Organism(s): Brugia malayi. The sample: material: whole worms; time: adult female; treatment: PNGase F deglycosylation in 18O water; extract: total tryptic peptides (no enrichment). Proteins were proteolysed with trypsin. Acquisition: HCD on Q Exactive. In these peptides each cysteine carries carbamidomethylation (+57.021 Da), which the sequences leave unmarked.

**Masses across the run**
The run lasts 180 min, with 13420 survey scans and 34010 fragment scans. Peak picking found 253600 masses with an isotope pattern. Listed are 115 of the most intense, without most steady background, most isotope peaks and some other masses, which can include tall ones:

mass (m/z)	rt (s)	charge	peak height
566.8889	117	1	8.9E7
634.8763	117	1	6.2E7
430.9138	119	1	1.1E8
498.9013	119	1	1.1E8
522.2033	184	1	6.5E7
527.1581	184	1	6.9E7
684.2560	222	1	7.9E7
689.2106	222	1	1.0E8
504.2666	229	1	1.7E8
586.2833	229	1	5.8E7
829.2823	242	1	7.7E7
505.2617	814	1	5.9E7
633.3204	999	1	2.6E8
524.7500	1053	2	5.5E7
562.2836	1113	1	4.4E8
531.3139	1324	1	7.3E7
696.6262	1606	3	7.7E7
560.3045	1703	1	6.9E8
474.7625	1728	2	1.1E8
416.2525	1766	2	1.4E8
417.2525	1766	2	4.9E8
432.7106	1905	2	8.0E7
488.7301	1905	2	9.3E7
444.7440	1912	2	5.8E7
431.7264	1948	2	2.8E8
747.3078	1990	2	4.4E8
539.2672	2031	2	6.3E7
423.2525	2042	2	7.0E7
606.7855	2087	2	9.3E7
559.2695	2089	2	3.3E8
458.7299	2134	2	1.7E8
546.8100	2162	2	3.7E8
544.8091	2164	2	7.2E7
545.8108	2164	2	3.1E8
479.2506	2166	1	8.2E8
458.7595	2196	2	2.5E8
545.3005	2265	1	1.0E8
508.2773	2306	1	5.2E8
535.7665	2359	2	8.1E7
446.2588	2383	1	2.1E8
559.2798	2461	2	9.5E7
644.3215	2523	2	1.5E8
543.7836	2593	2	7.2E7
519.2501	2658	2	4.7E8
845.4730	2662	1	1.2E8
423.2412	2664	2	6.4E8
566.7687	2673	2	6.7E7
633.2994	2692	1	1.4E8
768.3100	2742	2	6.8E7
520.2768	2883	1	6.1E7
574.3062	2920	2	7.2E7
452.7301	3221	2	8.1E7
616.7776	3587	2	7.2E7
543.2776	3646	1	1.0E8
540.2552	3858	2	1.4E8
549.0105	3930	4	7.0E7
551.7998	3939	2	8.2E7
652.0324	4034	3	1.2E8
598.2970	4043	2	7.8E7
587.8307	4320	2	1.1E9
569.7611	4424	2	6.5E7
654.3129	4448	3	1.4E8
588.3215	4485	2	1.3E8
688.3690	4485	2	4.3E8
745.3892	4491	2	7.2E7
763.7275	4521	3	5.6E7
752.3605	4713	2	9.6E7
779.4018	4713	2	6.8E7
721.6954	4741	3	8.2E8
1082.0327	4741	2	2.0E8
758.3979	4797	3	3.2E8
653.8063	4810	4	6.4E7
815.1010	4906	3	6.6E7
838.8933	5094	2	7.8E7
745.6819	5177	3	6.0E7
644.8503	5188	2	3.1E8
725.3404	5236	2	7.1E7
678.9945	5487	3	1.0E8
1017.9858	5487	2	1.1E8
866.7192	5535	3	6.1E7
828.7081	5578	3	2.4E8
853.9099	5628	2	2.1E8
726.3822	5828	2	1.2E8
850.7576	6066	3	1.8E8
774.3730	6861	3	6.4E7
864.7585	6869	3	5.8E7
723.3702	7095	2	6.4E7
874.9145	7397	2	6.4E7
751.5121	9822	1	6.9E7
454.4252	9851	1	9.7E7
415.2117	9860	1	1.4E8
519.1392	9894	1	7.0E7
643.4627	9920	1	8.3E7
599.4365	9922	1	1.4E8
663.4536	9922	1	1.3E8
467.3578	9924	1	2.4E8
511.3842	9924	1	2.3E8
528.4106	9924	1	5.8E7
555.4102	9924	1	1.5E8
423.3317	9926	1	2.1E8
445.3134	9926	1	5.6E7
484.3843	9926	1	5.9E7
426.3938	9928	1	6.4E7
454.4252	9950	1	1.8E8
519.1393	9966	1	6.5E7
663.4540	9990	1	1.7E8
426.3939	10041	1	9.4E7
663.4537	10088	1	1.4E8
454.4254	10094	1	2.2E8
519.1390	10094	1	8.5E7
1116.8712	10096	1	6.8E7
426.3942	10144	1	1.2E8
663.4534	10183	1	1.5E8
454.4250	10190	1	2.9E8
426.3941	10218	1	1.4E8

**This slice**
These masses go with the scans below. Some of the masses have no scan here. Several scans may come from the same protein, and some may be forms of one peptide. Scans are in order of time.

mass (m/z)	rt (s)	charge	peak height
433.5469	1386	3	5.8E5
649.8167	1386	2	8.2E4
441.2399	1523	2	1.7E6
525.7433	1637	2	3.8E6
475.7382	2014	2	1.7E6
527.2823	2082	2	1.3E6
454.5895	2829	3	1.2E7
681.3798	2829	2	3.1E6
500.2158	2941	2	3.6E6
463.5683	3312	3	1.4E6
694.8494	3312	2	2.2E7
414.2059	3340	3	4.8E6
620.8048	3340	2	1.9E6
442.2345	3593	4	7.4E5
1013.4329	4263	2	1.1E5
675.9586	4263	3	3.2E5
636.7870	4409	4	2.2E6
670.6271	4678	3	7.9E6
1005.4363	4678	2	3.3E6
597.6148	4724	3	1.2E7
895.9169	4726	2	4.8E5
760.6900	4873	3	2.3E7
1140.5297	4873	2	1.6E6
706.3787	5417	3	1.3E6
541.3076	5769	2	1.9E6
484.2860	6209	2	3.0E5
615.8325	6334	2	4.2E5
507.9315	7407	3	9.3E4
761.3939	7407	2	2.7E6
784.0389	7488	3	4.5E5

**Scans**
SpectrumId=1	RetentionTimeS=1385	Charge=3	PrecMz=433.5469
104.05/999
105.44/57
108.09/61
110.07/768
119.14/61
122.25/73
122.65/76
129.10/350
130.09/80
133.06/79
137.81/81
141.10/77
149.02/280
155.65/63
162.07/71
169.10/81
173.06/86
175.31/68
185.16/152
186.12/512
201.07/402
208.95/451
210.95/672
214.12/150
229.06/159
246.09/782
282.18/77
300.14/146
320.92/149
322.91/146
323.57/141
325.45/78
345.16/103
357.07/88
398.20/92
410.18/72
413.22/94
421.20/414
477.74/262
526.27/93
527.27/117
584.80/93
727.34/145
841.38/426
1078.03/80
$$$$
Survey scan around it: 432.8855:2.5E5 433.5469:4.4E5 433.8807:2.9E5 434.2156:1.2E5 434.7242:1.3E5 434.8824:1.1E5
Peaks accounted for:
y5 526.27
y8 727.34
y9 841.38
y9^2+ 421.20
y10^2+ 477.74
y11^2+ 527.27
b2 246.09
b3 345.16
y1-18 129.10
y1-17 130.09
b2-17 229.06
int NV-28 186.12
int NV 214.12
immonium M 104.05
immonium H 110.07
Proposed peptides:
#1 MNVINGGSHAGNK | 0.90
Protein: Enolase (W5XWA0)

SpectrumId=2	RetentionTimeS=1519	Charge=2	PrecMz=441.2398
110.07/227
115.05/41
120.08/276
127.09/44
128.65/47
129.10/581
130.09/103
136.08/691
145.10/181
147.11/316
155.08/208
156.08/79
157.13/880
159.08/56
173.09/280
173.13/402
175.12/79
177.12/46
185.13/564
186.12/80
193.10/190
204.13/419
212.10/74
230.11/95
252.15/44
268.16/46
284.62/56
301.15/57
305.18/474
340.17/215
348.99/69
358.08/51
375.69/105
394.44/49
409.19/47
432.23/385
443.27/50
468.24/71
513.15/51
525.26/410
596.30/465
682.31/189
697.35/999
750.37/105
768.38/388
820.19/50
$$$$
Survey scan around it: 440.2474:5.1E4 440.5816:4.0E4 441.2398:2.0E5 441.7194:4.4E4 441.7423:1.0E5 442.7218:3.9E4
Peaks accounted for:
y1 147.11
y2 204.13
y3 305.18
y4 468.24
y5 525.26
y6 596.30
y7 697.35
y8 768.38
b2 185.13
y1-18 129.10
y1-17 130.09
y2-18 186.12
y7-18^2+ 340.17
y8-18 750.37
y8-18^2+ 375.69
b3-18 268.16
a2 157.13
parent-18^2+ 432.23
int AT-28 145.10
int AT-18 155.08
int TG 159.08
int AT 173.09
int TAG-18 212.10
int TAG 230.11
int ATAG 301.15
immonium Y 136.08
Proposed peptides:
#1 IATAGYTGK | 0.99
Protein: Enolase (W5XWA0)

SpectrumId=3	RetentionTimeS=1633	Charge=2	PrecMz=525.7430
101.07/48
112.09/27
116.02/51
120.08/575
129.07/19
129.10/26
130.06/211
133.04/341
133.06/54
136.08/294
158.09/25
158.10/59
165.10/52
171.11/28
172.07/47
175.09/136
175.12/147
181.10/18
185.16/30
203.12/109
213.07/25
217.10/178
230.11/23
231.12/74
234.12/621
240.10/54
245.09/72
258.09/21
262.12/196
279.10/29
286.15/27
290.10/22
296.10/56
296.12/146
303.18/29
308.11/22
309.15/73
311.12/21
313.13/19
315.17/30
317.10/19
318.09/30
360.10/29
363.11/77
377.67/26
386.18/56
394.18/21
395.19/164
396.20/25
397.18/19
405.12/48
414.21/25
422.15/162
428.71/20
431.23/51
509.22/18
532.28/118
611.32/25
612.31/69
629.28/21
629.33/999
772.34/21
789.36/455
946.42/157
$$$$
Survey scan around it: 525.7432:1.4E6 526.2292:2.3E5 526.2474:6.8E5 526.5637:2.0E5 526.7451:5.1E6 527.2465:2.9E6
Peaks accounted for:
y1 175.12
y2 303.18
y3 431.23
y4 532.28
y5 629.33
y5^2+ 315.17
y6 789.36
y6^2+ 395.19
b2 262.12
b3 422.15
y1-17 158.09
y2-17 286.15
y3-17 414.21
y5-18 611.32
y5-17 612.31
y6-17 772.34
y6-18^2+ 386.18
b2-17 245.09
b3-17 405.12
a2 234.12
int TQ 230.11
int CP 258.09
int FC 308.11
immonium Q 101.07
immonium R-17 112.09
immonium F 120.08
immonium C(cam) 133.04
Proposed peptides:
#1 NFCPTQQR | 0.99
Protein: Enolase (W5XWA0)

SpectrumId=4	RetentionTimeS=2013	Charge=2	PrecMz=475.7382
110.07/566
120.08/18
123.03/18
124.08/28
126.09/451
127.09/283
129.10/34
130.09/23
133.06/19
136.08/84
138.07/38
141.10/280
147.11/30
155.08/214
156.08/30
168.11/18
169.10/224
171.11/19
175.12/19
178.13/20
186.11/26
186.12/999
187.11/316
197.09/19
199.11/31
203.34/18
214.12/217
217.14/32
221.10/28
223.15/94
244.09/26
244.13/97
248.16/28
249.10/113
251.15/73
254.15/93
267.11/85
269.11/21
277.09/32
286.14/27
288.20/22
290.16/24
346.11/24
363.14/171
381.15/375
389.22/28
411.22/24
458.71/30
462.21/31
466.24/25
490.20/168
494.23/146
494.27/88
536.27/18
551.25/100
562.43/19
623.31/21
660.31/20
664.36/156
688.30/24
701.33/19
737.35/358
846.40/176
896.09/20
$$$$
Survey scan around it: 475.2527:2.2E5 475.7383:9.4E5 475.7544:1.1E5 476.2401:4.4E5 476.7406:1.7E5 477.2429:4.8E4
Peaks accounted for:
y2 187.11
y3 244.13
y5 494.27
y6 623.31
y7 737.35
b2 214.12
y2-18 169.10
b2-17 197.09
a2 186.12
int NEH-18 363.14
int NEH 381.15
int NEHI 494.23
immonium H 110.07
Proposed peptides:
#1 NVNEHIGPA | 0.98
Protein: Enolase (W5XWA0)

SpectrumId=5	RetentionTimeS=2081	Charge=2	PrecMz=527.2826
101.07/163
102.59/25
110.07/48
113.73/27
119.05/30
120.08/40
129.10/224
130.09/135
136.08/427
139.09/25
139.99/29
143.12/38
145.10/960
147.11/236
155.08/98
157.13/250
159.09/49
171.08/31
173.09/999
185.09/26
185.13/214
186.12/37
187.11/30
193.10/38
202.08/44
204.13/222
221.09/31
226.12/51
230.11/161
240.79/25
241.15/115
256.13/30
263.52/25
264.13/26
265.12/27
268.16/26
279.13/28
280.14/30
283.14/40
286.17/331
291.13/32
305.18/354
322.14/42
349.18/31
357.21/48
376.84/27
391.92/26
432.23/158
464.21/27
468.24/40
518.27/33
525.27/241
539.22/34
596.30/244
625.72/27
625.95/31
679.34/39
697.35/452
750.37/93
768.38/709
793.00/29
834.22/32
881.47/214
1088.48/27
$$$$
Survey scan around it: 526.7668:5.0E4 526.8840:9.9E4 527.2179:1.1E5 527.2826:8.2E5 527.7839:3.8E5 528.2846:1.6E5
Against scan 2, this peptide measures about 172.09 Da heavier. Recurring here: scan 2's y1, y2, y3, y4, y5, y6, y7 and y8. Shifted by that mass: scan 2's b2 to 357.21 (b4 here).
Peaks accounted for:
y1 147.11
y2 204.13
y3 305.18
y4 468.24
y5 525.27
y6 596.30
y7 697.35
y7^2+ 349.18
y8 768.38
y9 881.47
b2 173.09
b3 286.17
b4 357.21
y1-18 129.10
y1-17 130.09
y2-18 186.12
y2-17 187.11
y7-18 679.34
y8-18 750.37
y9-18^2+ 432.23
b2-18 155.08
b3-18 268.16
a2 145.10
parent-18^2+ 518.27
int AI-28 157.13
int AI 185.13
int GY-28 193.10
int GY 221.09
int TAG 230.11
int YT 265.12
int GYT 322.14
immonium Y 136.08
Proposed peptides:
#1 TAIATAGYTGK | 0.99
Protein: Enolase (W5XWA0)

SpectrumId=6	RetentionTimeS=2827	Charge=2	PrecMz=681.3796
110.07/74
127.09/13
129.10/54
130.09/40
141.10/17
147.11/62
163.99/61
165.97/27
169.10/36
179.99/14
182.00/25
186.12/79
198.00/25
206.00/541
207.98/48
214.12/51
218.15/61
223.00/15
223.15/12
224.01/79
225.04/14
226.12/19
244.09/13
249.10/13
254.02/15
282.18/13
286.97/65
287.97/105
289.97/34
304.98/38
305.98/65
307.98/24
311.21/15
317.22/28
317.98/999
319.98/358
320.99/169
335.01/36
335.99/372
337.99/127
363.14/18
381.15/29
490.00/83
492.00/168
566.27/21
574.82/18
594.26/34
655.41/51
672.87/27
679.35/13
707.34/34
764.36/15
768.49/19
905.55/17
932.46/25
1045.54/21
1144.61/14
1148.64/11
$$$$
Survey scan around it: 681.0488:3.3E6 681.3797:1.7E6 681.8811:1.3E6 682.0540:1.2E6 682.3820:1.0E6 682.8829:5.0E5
Against scan 4, this peptide measures about 411.28 Da heavier. Recurring here: that scan's b2. Moved by the same mass: scan 4's y3 to 655.41 (y7 here), y5 to 905.55 (y9 here), y7 to 1148.64 (y11 here).
Peaks accounted for:
y1 147.11
y2 218.15
y3 317.22
y7 655.41
y8 768.49
y9 905.55
y11 1148.64
y11^2+ 574.82
b2 214.12
b5 594.26
b6 707.34
b7 764.36
b9 932.46
b10 1045.54
b11 1144.61
y1-18 129.10
y1-17 130.09
a2 186.12
a5 566.27
a6 679.35
parent-17^2+ 672.87
immonium H 110.07
Proposed peptides:
#1 NVNEHIGPALVAK | 0.99
Protein: Enolase (W5XWA0)

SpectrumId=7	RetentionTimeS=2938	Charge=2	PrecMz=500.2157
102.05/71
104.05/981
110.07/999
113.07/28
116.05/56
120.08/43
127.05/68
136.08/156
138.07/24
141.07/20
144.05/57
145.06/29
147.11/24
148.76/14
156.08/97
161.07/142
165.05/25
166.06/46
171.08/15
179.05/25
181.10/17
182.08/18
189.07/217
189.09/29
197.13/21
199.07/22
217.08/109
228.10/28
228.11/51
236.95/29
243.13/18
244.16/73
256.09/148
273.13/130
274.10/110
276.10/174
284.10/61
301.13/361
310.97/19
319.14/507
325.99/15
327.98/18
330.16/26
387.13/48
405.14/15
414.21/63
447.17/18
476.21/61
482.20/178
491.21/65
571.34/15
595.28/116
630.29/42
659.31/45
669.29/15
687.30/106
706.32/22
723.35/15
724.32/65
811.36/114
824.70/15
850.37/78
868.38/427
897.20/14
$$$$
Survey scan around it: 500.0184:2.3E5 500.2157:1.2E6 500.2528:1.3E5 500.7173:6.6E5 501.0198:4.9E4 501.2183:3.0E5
Peaks accounted for:
y1 182.08
y2 319.14
y3 482.20
y4 595.28
y5 724.32
y6 811.36
y7 868.38
b2 189.07
b3 276.10
b4 405.14
y2-18 301.13
y5-18 706.32
y7-18 850.37
b4-18 387.13
a2 161.07
parent-18^2+ 491.21
int GS-18 127.05
int GS 145.06
int SE-28 189.09
int SE-18 199.07
int SE 217.08
int EI 243.13
int GSE-18 256.09
int GSE 274.10
int SEI 330.16
int IYH 414.21
immonium E 102.05
immonium M 104.05
immonium H 110.07
immonium Y 136.08
Proposed peptides:
#1 MGSEIYHY | 0.99
Protein: Enolase (W5XWA0)

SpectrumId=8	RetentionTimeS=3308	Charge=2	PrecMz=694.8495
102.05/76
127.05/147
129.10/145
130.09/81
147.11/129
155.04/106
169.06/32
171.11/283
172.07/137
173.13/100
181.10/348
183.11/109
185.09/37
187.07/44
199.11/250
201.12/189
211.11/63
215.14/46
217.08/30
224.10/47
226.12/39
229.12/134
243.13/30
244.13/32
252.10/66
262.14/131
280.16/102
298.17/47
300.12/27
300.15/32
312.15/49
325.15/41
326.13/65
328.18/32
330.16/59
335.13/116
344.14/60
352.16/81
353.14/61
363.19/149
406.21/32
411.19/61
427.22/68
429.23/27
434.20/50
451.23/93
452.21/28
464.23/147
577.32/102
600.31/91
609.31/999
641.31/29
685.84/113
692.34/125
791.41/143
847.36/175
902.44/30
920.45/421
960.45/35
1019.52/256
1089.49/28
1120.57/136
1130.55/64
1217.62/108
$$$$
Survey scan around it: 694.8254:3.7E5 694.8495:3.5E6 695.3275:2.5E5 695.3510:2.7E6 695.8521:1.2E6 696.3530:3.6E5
Peaks accounted for:
y1 147.11
y2 262.14
y3 363.19
y4 464.23
y5 577.32
y6 692.34
y7 791.41
y8 920.45
y9 1019.52
y10 1120.57
y11 1217.62
y11^2+ 609.31
b2 172.07
y1-18 129.10
y1-17 130.09
y2-18 244.13
y8-18 902.44
y11-18^2+ 600.31
b2-17 155.04
b3-17 252.10
b4-18 352.16
b4-17 353.14
b5-18 451.23
b5-17 452.21
parent-18^2+ 685.84
int PT-28 171.11
int TV-28 173.13
int PT-18 181.10
int TV-18 183.11
int PT 199.11
int TV 201.12
int VE-18 211.11
int LT 215.14
int TD 217.08
int VE 229.12
int PTV-18 280.16
int PTV 298.17
int TVE-18 312.15
int EVD-18 326.13
int VEV 328.18
int TVE 330.16
int EVD 344.14
int PTVE 427.22
int TVEV 429.23
int PTVEVD 641.31
immonium E 102.05
Proposed peptides:
#1 GNPTVEVDLTTDK | 0.99
Protein: Enolase (W5XWA0)
Looks chimeric with: EGLELPESEEEK (2+), giving b2 187.07, b3 300.15, y7 847.36, y8 960.45, y9 1089.49

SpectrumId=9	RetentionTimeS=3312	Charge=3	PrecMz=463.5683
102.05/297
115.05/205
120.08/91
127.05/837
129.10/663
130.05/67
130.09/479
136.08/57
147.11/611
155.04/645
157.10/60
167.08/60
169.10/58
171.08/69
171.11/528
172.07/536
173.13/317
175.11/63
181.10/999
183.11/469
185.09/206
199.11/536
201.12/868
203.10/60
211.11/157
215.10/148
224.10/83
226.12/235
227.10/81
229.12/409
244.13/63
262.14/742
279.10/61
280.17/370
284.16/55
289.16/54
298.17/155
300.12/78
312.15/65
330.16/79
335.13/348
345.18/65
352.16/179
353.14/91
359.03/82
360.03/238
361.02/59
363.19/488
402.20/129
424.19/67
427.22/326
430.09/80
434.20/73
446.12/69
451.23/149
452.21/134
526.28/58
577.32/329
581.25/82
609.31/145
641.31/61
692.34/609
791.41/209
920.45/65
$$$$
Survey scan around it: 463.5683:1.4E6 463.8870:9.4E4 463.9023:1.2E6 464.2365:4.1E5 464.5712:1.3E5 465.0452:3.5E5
Same neutral mass as scan 8, at another charge and at about the same time. Shared peaks include scan 8's y1, y2, y3, y5, y6, y7, y8 and y11^2+.
Peaks accounted for:
y1 147.11
y2 262.14
y3 363.19
y5 577.32
y5^2+ 289.16
y6 692.34
y7 791.41
y8 920.45
y11^2+ 609.31
b2 172.07
y1-18 129.10
y1-17 130.09
y2-18 244.13
y3-18 345.18
b2-17 155.04
b4-18 352.16
b4-17 353.14
b5-18 451.23
b5-17 452.21
b6-17 581.25
int PTV-18 280.17
int PTV 298.17
int TVE-18 312.15
int TVE 330.16
int PTVE 427.22
int PTVEV 526.28
int PTVEVD 641.31
immonium E 102.05
Proposed peptides:
#1 GNPTVEVDLTTDK | 0.99
Protein: Enolase (W5XWA0)

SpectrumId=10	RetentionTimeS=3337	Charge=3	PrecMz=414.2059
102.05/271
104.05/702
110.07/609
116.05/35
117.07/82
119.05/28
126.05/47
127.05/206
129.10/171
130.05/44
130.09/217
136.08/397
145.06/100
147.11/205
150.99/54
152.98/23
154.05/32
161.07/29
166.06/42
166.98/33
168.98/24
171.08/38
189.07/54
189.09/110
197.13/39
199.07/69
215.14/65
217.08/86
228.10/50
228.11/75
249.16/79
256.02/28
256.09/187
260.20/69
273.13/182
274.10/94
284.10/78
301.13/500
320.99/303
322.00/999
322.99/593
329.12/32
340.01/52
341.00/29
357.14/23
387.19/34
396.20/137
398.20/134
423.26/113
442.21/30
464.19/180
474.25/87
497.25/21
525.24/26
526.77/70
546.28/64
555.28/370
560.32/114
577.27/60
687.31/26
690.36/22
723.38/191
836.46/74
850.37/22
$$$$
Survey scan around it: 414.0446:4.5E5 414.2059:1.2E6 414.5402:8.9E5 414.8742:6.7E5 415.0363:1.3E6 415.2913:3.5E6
Compared with scan 7, this peptide measures about 241.18 Da heavier. Recurring here: scan 7's b2. Moved by the same mass: scan 7's y1 to 423.26 (y3 here), y2 to 560.32 (y4 here), y3 to 723.38 (y5 here), y4 to 836.46 (y6 here).
Peaks accounted for:
y1 147.11
y2 260.20
y3 423.26
y4 560.32
y5 723.38
y6 836.46
y8^2+ 526.77
y9^2+ 555.28
b2 189.07
y1-18 129.10
y1-17 130.09
y7-18^2+ 474.25
y9-18^2+ 546.28
a2 161.07
int GSE-18 256.09
int GSE 274.10
int GSEI 387.19
int YHY 464.19
int IYHY 577.27
immonium E 102.05
immonium M 104.05
immonium H 110.07
immonium Y 136.08
Proposed peptides:
#1 MGSEIYHYLK | 0.99
Protein: Enolase (W5XWA0)

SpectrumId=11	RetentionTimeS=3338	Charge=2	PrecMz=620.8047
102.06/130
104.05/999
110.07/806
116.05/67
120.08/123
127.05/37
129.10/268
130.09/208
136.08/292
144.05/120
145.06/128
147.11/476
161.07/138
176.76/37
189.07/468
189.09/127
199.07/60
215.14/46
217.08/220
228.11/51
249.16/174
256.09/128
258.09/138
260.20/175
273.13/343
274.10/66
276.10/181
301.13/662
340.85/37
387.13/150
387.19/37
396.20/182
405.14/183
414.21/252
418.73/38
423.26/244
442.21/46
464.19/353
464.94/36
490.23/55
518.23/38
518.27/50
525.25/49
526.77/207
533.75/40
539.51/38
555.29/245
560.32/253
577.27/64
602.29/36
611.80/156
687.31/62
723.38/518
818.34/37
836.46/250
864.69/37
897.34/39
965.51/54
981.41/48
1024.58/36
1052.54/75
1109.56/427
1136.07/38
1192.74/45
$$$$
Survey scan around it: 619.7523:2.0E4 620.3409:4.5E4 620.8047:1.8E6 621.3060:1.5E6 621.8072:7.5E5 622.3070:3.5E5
Same neutral mass as scan 10, at another charge and at about the same time. The peaks in common include scan 10's y1, y2, y3, y4, y5, y6, y8^2+ and y9^2+.
Peaks accounted for:
y1 147.11
y2 260.20
y3 423.26
y4 560.32
y5 723.38
y6 836.46
y6^2+ 418.73
y7 965.51
y8 1052.54
y8^2+ 526.77
y9 1109.56
y9^2+ 555.29
b2 189.07
b3 276.10
b4 405.14
b5 518.23
b7 818.34
b8 981.41
y1-18 129.10
y1-17 130.09
b3-18 258.09
b4-18 387.13
a2 161.07
a5 490.23
parent-18^2+ 611.80
int GS-18 127.05
int GS 145.06
int SE-28 189.09
int SE-18 199.07
int SE 217.08
int GSE-18 256.09
int YH-28 273.13
int GSE 274.10
int YH 301.13
int GSEI 387.19
int IYH 414.21
int YHY 464.19
int IYHY 577.27
immonium E 102.06
immonium M 104.05
immonium H 110.07
immonium Y 136.08
Proposed peptides:
#1 MGSEIYHYLK | 0.99
Protein: Enolase (W5XWA0)

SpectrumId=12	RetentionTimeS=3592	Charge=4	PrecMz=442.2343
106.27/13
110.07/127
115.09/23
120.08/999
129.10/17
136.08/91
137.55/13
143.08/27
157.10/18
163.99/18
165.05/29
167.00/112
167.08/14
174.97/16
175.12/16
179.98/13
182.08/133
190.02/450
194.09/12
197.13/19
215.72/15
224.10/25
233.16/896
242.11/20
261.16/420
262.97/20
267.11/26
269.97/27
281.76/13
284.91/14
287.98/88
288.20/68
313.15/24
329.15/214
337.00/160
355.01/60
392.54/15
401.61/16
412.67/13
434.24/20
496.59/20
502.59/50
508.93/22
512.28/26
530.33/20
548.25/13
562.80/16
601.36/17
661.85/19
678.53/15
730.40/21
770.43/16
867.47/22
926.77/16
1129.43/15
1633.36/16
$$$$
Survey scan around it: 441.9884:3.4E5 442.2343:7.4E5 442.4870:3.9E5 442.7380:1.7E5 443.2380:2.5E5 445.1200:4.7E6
Peaks accounted for:
y1 175.12
y2 288.20
y4 530.33
y5 601.36
y6 730.40
y7 867.47
y7^2+ 434.24
y9^2+ 512.28
y10^2+ 562.80
b2 143.08
a2 115.09
immonium H 110.07
Proposed peptides:
#1 AAVPSGASTGVHEALELR isolated at M+1 | 0.90
Protein: Enolase (W5XWA0)

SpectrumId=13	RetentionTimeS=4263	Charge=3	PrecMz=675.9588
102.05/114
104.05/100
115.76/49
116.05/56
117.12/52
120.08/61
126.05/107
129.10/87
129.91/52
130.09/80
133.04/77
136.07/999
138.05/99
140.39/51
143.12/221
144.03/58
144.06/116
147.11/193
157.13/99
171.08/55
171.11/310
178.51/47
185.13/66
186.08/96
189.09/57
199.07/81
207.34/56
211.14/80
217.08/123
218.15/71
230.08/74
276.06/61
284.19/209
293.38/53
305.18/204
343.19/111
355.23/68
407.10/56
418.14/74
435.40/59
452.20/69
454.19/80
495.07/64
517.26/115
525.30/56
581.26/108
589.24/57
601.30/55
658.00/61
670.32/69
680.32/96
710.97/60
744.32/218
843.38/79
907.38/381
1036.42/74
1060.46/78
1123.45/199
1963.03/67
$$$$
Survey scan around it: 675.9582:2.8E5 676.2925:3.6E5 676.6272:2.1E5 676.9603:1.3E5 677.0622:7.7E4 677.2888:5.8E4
Peaks accounted for:
y1 147.11
y2 218.15
y3 305.18
y5 581.26
y6 744.32
y7 907.38
y7^2+ 454.19
y8 1036.42
y9 1123.45
b2 171.11
b3 284.19
b4 355.23
b6 601.30
y1-18 129.10
y1-17 130.09
y5-64 517.26
y6-64 680.32
y7-64 843.38
y10-17^2+ 589.24
a2 143.12
int AI-28 157.13
int AI 185.13
int SE-28 189.09
int SE-18 199.07
int SE 217.08
int DC 276.06
int MDC 407.10
int DCAA 418.14
immonium E 102.05
immonium M 104.05
immonium C(cam) 133.04
immonium Y 136.07
Proposed peptides:
#1 VAIAMDCAASEYYM(ox)ESAK | 0.99
Protein: Enolase (W5XWA0)

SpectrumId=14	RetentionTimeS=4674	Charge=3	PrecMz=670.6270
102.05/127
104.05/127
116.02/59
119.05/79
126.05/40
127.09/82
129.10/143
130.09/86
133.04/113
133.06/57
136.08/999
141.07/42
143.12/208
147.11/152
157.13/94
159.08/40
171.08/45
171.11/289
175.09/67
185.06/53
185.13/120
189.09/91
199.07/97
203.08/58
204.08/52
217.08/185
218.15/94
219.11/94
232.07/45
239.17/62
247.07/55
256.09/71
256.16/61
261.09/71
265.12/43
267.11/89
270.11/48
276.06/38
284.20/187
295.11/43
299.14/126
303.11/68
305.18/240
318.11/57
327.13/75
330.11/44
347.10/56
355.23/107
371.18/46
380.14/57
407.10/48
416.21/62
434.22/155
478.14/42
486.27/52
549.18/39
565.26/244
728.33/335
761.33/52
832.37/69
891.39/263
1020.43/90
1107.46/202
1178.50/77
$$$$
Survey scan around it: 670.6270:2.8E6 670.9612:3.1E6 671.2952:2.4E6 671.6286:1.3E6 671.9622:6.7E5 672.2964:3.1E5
Against scan 13, the neutral mass is about 16.00 Da lighter. Recurring here: that scan's b2, b3, b4, y1, y2 and y3. Shifted by that mass: scan 13's y5 to 565.26, y6 to 728.33, y7 to 891.39, y8 to 1020.43, y9 to 1107.46.
Peaks accounted for:
y1 147.11
y2 218.15
y3 305.18
y4 434.22
y5 565.26
y6 728.33
y7 891.39
y8 1020.43
y9 1107.46
y10 1178.50
b2 171.11
b3 284.20
b4 355.23
b5 486.27
b7 761.33
b8 832.37
y1-18 129.10
y1-17 130.09
y4-18 416.21
a2 143.12
int AS-18 141.07
int AI-28 157.13
int AS 159.08
int AM-28 175.09
int AI 185.13
int SE-28 189.09
int SE-18 199.07
int AM 203.08
int CA-28 204.08
int SE 217.08
int CA 232.07
int MD 247.07
int AIA 256.16
int ME 261.09
int YM-28 267.11
int DC 276.06
int YM 295.11
int YY-28 299.14
int CAA 303.11
int AMD 318.11
int YY 327.13
int DCA 347.10
int SEY 380.14
int MDC 407.10
int AMDC 478.14
immonium E 102.05
immonium M 104.05
immonium C(cam) 133.04
immonium Y 136.08
Proposed peptides:
#1 VAIAMDCAASEYYMESAK | 0.99
Protein: Enolase (W5XWA0)

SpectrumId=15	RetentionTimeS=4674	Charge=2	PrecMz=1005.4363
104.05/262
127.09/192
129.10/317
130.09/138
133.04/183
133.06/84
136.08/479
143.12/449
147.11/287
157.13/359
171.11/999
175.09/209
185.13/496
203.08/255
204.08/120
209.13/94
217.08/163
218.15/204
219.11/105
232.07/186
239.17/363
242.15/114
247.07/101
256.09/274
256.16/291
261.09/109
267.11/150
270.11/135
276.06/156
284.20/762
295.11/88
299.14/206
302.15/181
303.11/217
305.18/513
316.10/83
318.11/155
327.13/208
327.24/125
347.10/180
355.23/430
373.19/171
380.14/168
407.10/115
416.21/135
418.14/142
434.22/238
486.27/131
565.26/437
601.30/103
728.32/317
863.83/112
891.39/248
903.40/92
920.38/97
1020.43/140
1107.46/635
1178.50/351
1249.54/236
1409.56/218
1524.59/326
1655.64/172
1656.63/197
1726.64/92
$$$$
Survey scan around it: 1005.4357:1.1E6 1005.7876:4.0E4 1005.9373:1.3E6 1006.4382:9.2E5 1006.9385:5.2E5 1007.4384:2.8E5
Same neutral mass as scan 14, in a different charge state and at about the same time. Recurring here: that scan's y3, y4, y5, y6, y7, y8, y9 and y10.
Peaks accounted for:
y1 147.11
y2 218.15
y3 305.18
y4 434.22
y5 565.26
y6 728.32
y7 891.39
y8 1020.43
y9 1107.46
y10 1178.50
y11 1249.54
y12 1409.56
y13 1524.59
y14 1655.64
y15^2+ 863.83
y16^2+ 920.38
b2 171.11
b3 284.20
b4 355.23
b5 486.27
b6 601.30
b9 903.40
y1-18 129.10
y1-17 130.09
y4-18 416.21
a2 143.12
a4 327.24
int AI-28 157.13
int AM-28 175.09
int AI 185.13
int AM 203.08
int CA-28 204.08
int SE 217.08
int CA 232.07
int MD 247.07
int AIA 256.16
int ME 261.09
int YM-28 267.11
int DC 276.06
int YM 295.11
int YY-28 299.14
int CAA 303.11
int AMD 318.11
int YY 327.13
int DCA 347.10
int SEY 380.14
int MDC 407.10
int DCAA 418.14
immonium M 104.05
immonium C(cam) 133.04
immonium Y 136.08
y14 M+1 1656.63
Proposed peptides:
#1 VAIAMDCAASEYYMESAK | 0.99
Protein: Enolase (W5XWA0)

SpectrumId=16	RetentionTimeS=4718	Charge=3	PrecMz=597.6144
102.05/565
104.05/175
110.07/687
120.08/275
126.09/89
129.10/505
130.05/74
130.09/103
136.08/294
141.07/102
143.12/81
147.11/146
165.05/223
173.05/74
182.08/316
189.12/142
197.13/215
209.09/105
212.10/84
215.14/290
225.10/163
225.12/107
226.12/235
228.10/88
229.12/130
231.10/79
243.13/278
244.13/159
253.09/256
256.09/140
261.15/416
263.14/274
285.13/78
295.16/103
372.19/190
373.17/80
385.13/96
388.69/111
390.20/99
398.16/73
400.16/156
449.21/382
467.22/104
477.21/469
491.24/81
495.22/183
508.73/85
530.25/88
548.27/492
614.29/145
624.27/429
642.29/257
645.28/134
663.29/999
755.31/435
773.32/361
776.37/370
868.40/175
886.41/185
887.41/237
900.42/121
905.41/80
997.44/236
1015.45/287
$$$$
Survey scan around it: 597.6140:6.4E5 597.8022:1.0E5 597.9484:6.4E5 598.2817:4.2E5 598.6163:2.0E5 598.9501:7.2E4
Peaks accounted for:
y1 147.11
y2 261.15
y3 390.20
y4 491.24
y5 548.27
y6 663.29
y7 776.37
y7^2+ 388.69
y8 905.41
b2 243.13
b4 495.22
b5 642.29
b6 773.32
b7 886.41
b8 1015.45
y1-18 129.10
y1-17 130.09
y2-17 244.13
y3-18 372.19
y3-17 373.17
y5-18 530.25
y6-18 645.28
y8-18 887.41
b2-18 225.12
b4-18 477.21
b5-18 624.27
b6-18 755.31
b7-18 868.40
b8-18 997.44
a1 102.05
a2 215.14
a4 467.22
a5 614.29
int DG 173.05
int DH-28 225.10
int ID 229.12
int TE 231.10
int DH 253.09
int HF 285.13
int DHF 400.16
immonium M 104.05
immonium H 110.07
immonium F 120.08
Proposed peptides:
#1 EIDHFMLELDGTENK | 0.99
Protein: Enolase (W5XWA0)

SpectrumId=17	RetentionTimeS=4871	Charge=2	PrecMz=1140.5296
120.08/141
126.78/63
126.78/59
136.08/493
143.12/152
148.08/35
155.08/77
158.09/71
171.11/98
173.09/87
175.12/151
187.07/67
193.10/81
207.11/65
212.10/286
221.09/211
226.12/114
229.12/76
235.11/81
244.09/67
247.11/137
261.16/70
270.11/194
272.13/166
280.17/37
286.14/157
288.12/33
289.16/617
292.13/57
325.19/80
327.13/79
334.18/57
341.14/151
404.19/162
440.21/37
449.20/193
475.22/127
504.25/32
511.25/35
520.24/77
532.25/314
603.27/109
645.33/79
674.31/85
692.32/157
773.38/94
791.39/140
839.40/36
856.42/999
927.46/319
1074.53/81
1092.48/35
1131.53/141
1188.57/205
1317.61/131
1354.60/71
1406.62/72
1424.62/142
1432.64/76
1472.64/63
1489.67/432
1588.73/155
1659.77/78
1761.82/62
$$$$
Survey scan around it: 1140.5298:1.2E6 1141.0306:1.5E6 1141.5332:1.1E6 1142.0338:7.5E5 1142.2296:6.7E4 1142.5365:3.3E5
Peaks accounted for:
y1 175.12
y2 289.16
y3 404.19
y4 532.25
y5 645.33
y7 856.42
y8 927.46
y9 1074.53
y11 1188.57
y12 1317.61
y13 1432.64
y14 1489.67
y15 1588.73
y16 1659.77
b2 221.09
b3 334.18
b4 449.20
b5 520.24
b7 692.32
b8 791.39
b11 1092.48
b15 1424.62
y1-17 158.09
y2-17 272.13
y7-17 839.40
y14-17 1472.64
b6-18 603.27
b7-18 674.31
b8-18 773.38
b15-18 1406.62
a2 193.10
parent-18^2+ 1131.53
int GL-28 143.12
int AT-18 155.08
int GL 171.11
int AT 173.09
int DA 187.07
int PN 212.10
int LD 229.12
int QD 244.09
int DAT-18 270.11
int GLD 286.14
int DAT 288.12
int PNI 325.19
immonium F 120.08
immonium Y 136.08
Proposed peptides:
#1 YGLDATAVGDEGGFAPNIQDNR | 0.99
Protein: Enolase (W5XWA0)

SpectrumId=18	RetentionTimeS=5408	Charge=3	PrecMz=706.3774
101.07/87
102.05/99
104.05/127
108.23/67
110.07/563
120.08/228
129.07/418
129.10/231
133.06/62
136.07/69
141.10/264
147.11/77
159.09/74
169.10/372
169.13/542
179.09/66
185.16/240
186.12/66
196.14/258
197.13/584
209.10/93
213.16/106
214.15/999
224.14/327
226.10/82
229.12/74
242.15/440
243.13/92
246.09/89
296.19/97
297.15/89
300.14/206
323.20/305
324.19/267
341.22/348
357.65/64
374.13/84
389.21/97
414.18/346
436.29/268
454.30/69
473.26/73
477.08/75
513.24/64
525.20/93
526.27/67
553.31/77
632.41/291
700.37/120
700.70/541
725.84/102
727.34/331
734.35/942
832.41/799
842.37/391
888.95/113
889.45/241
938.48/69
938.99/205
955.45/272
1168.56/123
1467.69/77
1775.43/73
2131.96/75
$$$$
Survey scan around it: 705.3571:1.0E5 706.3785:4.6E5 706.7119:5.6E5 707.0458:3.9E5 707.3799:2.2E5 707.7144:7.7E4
Peaks accounted for:
y1 147.11
y4 389.21
y5 526.27
y8 727.34
y9 842.37
y10 955.45
y12 1168.56
y15 1467.69
y15^2+ 734.35
y17^2+ 832.41
y18^2+ 888.95
y19^2+ 938.48
b2 242.15
b3 341.22
b4 454.30
y1-18 129.10
y15-17^2+ 725.84
b2-18 224.14
b3-18 323.20
b3-17 324.19
b4-18 436.29
b6-18 632.41
a1 101.07
a2 214.15
parent-18^3+ 700.37
parent-17^3+ 700.70
int AG 129.07
int PA-28 141.10
int PA 169.10
int PV-28 169.13
int IV-28 185.16
int PV 197.13
int HA 209.10
int IV 213.16
int IN(deam) 229.12
int MN 246.09
int PAM 300.14
int PAMN 414.18
int PAMNV 513.24
immonium M 104.05
immonium H 110.07
Proposed peptides:
#1 QIVLPVPAMNVIN(deam)GGSHAGNK | 0.99
Protein: Enolase (W5XWA0)

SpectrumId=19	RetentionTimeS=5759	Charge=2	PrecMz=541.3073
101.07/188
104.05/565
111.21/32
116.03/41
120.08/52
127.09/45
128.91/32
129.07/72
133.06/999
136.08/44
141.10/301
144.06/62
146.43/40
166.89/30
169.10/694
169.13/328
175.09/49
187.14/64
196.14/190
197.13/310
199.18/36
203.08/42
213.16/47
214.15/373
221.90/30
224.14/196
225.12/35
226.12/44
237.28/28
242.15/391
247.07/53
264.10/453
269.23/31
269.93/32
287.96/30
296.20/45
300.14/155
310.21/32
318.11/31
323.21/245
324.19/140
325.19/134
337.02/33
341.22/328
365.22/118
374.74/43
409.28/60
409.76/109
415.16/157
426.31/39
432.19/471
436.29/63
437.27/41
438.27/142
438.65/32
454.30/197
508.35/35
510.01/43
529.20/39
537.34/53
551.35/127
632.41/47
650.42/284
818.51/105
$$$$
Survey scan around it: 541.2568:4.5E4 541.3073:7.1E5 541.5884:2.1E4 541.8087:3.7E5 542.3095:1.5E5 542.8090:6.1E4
Compared with scan 18, the neutral mass is about 1035.51 Da lighter. Shared peaks include scan 18's b2, b3 and b4. Shifted by that mass: that scan's y15 to 432.19 (y4 here).
Peaks accounted for:
y1 133.06
y2 264.10
y4 432.19
b2 242.15
b3 341.22
b4 454.30
b5 551.35
b6 650.42
b8 818.51
y1-17 116.03
y2-17 247.07
y3-17 318.11
y4-17 415.16
b2-18 224.14
b2-17 225.12
b3-18 323.21
b3-17 324.19
b4-18 436.29
b4-17 437.27
b6-18 632.41
a1 101.07
a2 214.15
a4 426.31
int PA-28 141.10
int PA 169.10
int PV-28 169.13
int AM-28 175.09
int PV 197.13
int AM 203.08
int IV 213.16
int PAM 300.14
int VLP 310.21
int PVPA 365.22
int VLPV 409.28
immonium M 104.05
Proposed peptides:
#1 QIVLPVPAMN | 0.99
Protein: Enolase (W5XWA0)

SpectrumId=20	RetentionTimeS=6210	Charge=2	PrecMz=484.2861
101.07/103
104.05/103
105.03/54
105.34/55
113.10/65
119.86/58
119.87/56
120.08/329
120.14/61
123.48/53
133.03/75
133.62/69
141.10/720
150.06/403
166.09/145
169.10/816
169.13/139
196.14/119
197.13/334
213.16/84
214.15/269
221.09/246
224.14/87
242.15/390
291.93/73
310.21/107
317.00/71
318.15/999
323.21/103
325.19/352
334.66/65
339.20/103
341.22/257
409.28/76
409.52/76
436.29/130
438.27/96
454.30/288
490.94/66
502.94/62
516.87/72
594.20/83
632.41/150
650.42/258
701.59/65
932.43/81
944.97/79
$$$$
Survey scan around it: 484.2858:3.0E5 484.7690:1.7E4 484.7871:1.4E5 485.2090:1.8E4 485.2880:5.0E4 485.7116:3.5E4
Against scan 19, this peptide measures about 114.04 Da lighter. Shared peaks include scan 19's b2, b3, b4 and b6. Shifted by that mass: that scan's y2 to 150.06 (y1 here), y4 to 318.15 (y3 here).
Peaks accounted for:
y1 150.06
y2 221.09
y3 318.15
b2 242.15
b3 341.22
b4 454.30
b6 650.42
b2-18 224.14
b3-18 323.21
b4-18 436.29
b6-18 632.41
a1 101.07
a2 214.15
int PA-28 141.10
int PA 169.10
int PV-28 169.13
int PV 197.13
int IV 213.16
int VLP 310.21
int VLPV 409.28
immonium M 104.05
Proposed peptides:
#1 QIVLPVPAM | 0.99
Protein: Enolase (W5XWA0)

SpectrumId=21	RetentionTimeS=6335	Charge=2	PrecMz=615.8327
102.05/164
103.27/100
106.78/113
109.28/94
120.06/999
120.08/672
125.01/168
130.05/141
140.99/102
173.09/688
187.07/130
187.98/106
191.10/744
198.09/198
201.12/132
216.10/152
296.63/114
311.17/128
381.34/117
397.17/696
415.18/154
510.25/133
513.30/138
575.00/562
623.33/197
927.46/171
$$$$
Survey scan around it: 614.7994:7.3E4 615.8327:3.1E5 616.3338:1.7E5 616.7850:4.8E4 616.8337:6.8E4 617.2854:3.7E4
Peaks accounted for:
y1 120.06
y2 191.10
b2 187.07
b4 415.18
b9 927.46
y2-18 173.09
b4-18 397.17
b5-18 510.25
b6-18 623.33
a1 102.05
int NT-18 198.09
int NT 216.10
Proposed peptides:
#1 EGLDLLNTAIAT | 0.90
Protein: Enolase (W5XWA0)

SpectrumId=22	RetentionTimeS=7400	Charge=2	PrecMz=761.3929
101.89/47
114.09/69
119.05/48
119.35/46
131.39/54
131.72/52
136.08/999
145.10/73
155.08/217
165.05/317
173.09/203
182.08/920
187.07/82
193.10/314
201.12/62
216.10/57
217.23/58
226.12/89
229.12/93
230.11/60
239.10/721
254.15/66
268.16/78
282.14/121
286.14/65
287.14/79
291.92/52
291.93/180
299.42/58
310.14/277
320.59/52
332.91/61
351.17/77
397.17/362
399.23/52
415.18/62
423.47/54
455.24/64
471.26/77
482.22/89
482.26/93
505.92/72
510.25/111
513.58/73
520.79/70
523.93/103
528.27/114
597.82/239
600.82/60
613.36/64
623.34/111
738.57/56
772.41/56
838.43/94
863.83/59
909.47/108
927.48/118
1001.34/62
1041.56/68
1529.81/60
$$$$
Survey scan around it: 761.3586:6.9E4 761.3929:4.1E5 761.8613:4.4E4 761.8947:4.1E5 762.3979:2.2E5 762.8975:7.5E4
Relative to scan 21, this peptide measures about 291.12 Da heavier. The peaks in common include scan 21's b2, b4 and b9. Shifted by that mass: that scan's y2 to 482.22 (y5 here).
Peaks accounted for:
y1 182.08
y2 239.10
y3 310.14
y5 482.22
b2 187.07
b4 415.18
b5 528.27
b9 927.48
b3-18 282.14
b4-18 397.17
b5-18 510.25
b6-18 623.34
b8-18 838.43
b9-18 909.47
int TA-28 145.10
int TA-18 155.08
int TA 173.09
int LD-28 201.12
int NT 216.10
int LD 229.12
int TAG 230.11
int GLD 286.14
int NTA 287.14
int GLDL 399.23
immonium Y 136.08
Proposed peptides:
#1 EGLDLLNTAIATAGY | 0.99
Protein: Enolase (W5XWA0)

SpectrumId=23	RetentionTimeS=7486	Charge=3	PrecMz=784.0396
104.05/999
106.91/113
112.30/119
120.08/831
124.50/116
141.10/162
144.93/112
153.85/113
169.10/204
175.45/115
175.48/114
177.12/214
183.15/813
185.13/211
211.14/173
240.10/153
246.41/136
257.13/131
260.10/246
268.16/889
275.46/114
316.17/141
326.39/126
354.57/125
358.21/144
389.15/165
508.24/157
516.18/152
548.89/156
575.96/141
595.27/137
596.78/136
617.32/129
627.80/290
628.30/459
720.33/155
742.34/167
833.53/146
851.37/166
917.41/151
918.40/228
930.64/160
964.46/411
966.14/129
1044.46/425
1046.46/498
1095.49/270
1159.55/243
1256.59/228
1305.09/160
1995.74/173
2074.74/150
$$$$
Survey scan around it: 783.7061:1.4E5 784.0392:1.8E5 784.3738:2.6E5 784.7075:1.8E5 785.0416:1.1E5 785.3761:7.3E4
Peaks accounted for:
b2 185.13
b3 316.17
b6 720.33
b7 851.37
b8 964.46
b9 1095.49
int PIG 268.16
int MQE 389.15
immonium M 104.05
immonium F 120.08
Proposed peptides:
#1 LAMQEFMIMPIGASSFSEAMR isolated at M+3 | 0.45
Protein: Enolase (W5XWA0), if the peptide is right

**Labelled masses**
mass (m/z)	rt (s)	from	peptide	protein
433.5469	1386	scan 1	MNVINGGSHAGNK	Enolase (W5XWA0)
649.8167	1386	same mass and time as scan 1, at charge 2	MNVINGGSHAGNK	Enolase (W5XWA0)
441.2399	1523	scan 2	IATAGYTGK	Enolase (W5XWA0)
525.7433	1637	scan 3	NFCPTQQR	Enolase (W5XWA0)
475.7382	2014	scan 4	NVNEHIGPA	Enolase (W5XWA0)
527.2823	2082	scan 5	TAIATAGYTGK	Enolase (W5XWA0)
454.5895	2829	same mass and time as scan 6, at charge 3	NVNEHIGPALVAK	Enolase (W5XWA0)
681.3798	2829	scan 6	NVNEHIGPALVAK	Enolase (W5XWA0)
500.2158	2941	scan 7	MGSEIYHY	Enolase (W5XWA0)
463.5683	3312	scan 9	GNPTVEVDLTTDK	Enolase (W5XWA0)
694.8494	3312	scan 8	GNPTVEVDLTTDK	Enolase (W5XWA0)
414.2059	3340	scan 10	MGSEIYHYLK	Enolase (W5XWA0)
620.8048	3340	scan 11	MGSEIYHYLK	Enolase (W5XWA0)
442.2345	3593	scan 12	AAVPSGASTGVHEALELR isolated at M+1	Enolase (W5XWA0)
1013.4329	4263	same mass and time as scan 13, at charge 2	VAIAMDCAASEYYM(ox)ESAK	Enolase (W5XWA0)
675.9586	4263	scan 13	VAIAMDCAASEYYM(ox)ESAK	Enolase (W5XWA0)
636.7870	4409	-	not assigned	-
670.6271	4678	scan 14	VAIAMDCAASEYYMESAK	Enolase (W5XWA0)
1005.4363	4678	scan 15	VAIAMDCAASEYYMESAK	Enolase (W5XWA0)
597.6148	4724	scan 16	EIDHFMLELDGTENK	Enolase (W5XWA0)
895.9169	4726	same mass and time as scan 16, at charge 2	EIDHFMLELDGTENK	Enolase (W5XWA0)
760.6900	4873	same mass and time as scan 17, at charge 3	YGLDATAVGDEGGFAPNIQDNR	Enolase (W5XWA0)
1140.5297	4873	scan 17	YGLDATAVGDEGGFAPNIQDNR	Enolase (W5XWA0)
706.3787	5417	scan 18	QIVLPVPAMNVIN(deam)GGSHAGNK	Enolase (W5XWA0)
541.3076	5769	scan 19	QIVLPVPAMN	Enolase (W5XWA0)
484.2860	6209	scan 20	QIVLPVPAM	Enolase (W5XWA0)
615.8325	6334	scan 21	EGLDLLNTAIAT	Enolase (W5XWA0)
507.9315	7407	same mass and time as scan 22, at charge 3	EGLDLLNTAIATAGY	Enolase (W5XWA0)
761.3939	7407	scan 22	EGLDLLNTAIATAGY	Enolase (W5XWA0)
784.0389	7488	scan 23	LAMQEFMIMPIGASSFSEAMR isolated at M+3 (only a guess)	Enolase (W5XWA0), if the peptide is right

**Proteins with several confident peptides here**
- Scans 1, 2, 3, 4, 5, 6, 7, 8, 9, 10, 11, 12, 13, 14, 15, 16, 17, 18, 19, 20, 21 and 22: 18 peptides of Enolase (W5XWA0). These scans cover residues 16-28, 33-50, 68-103, 142-162, 184-193 and 200-257 of its 436 residues. Scan 23 may belong here too.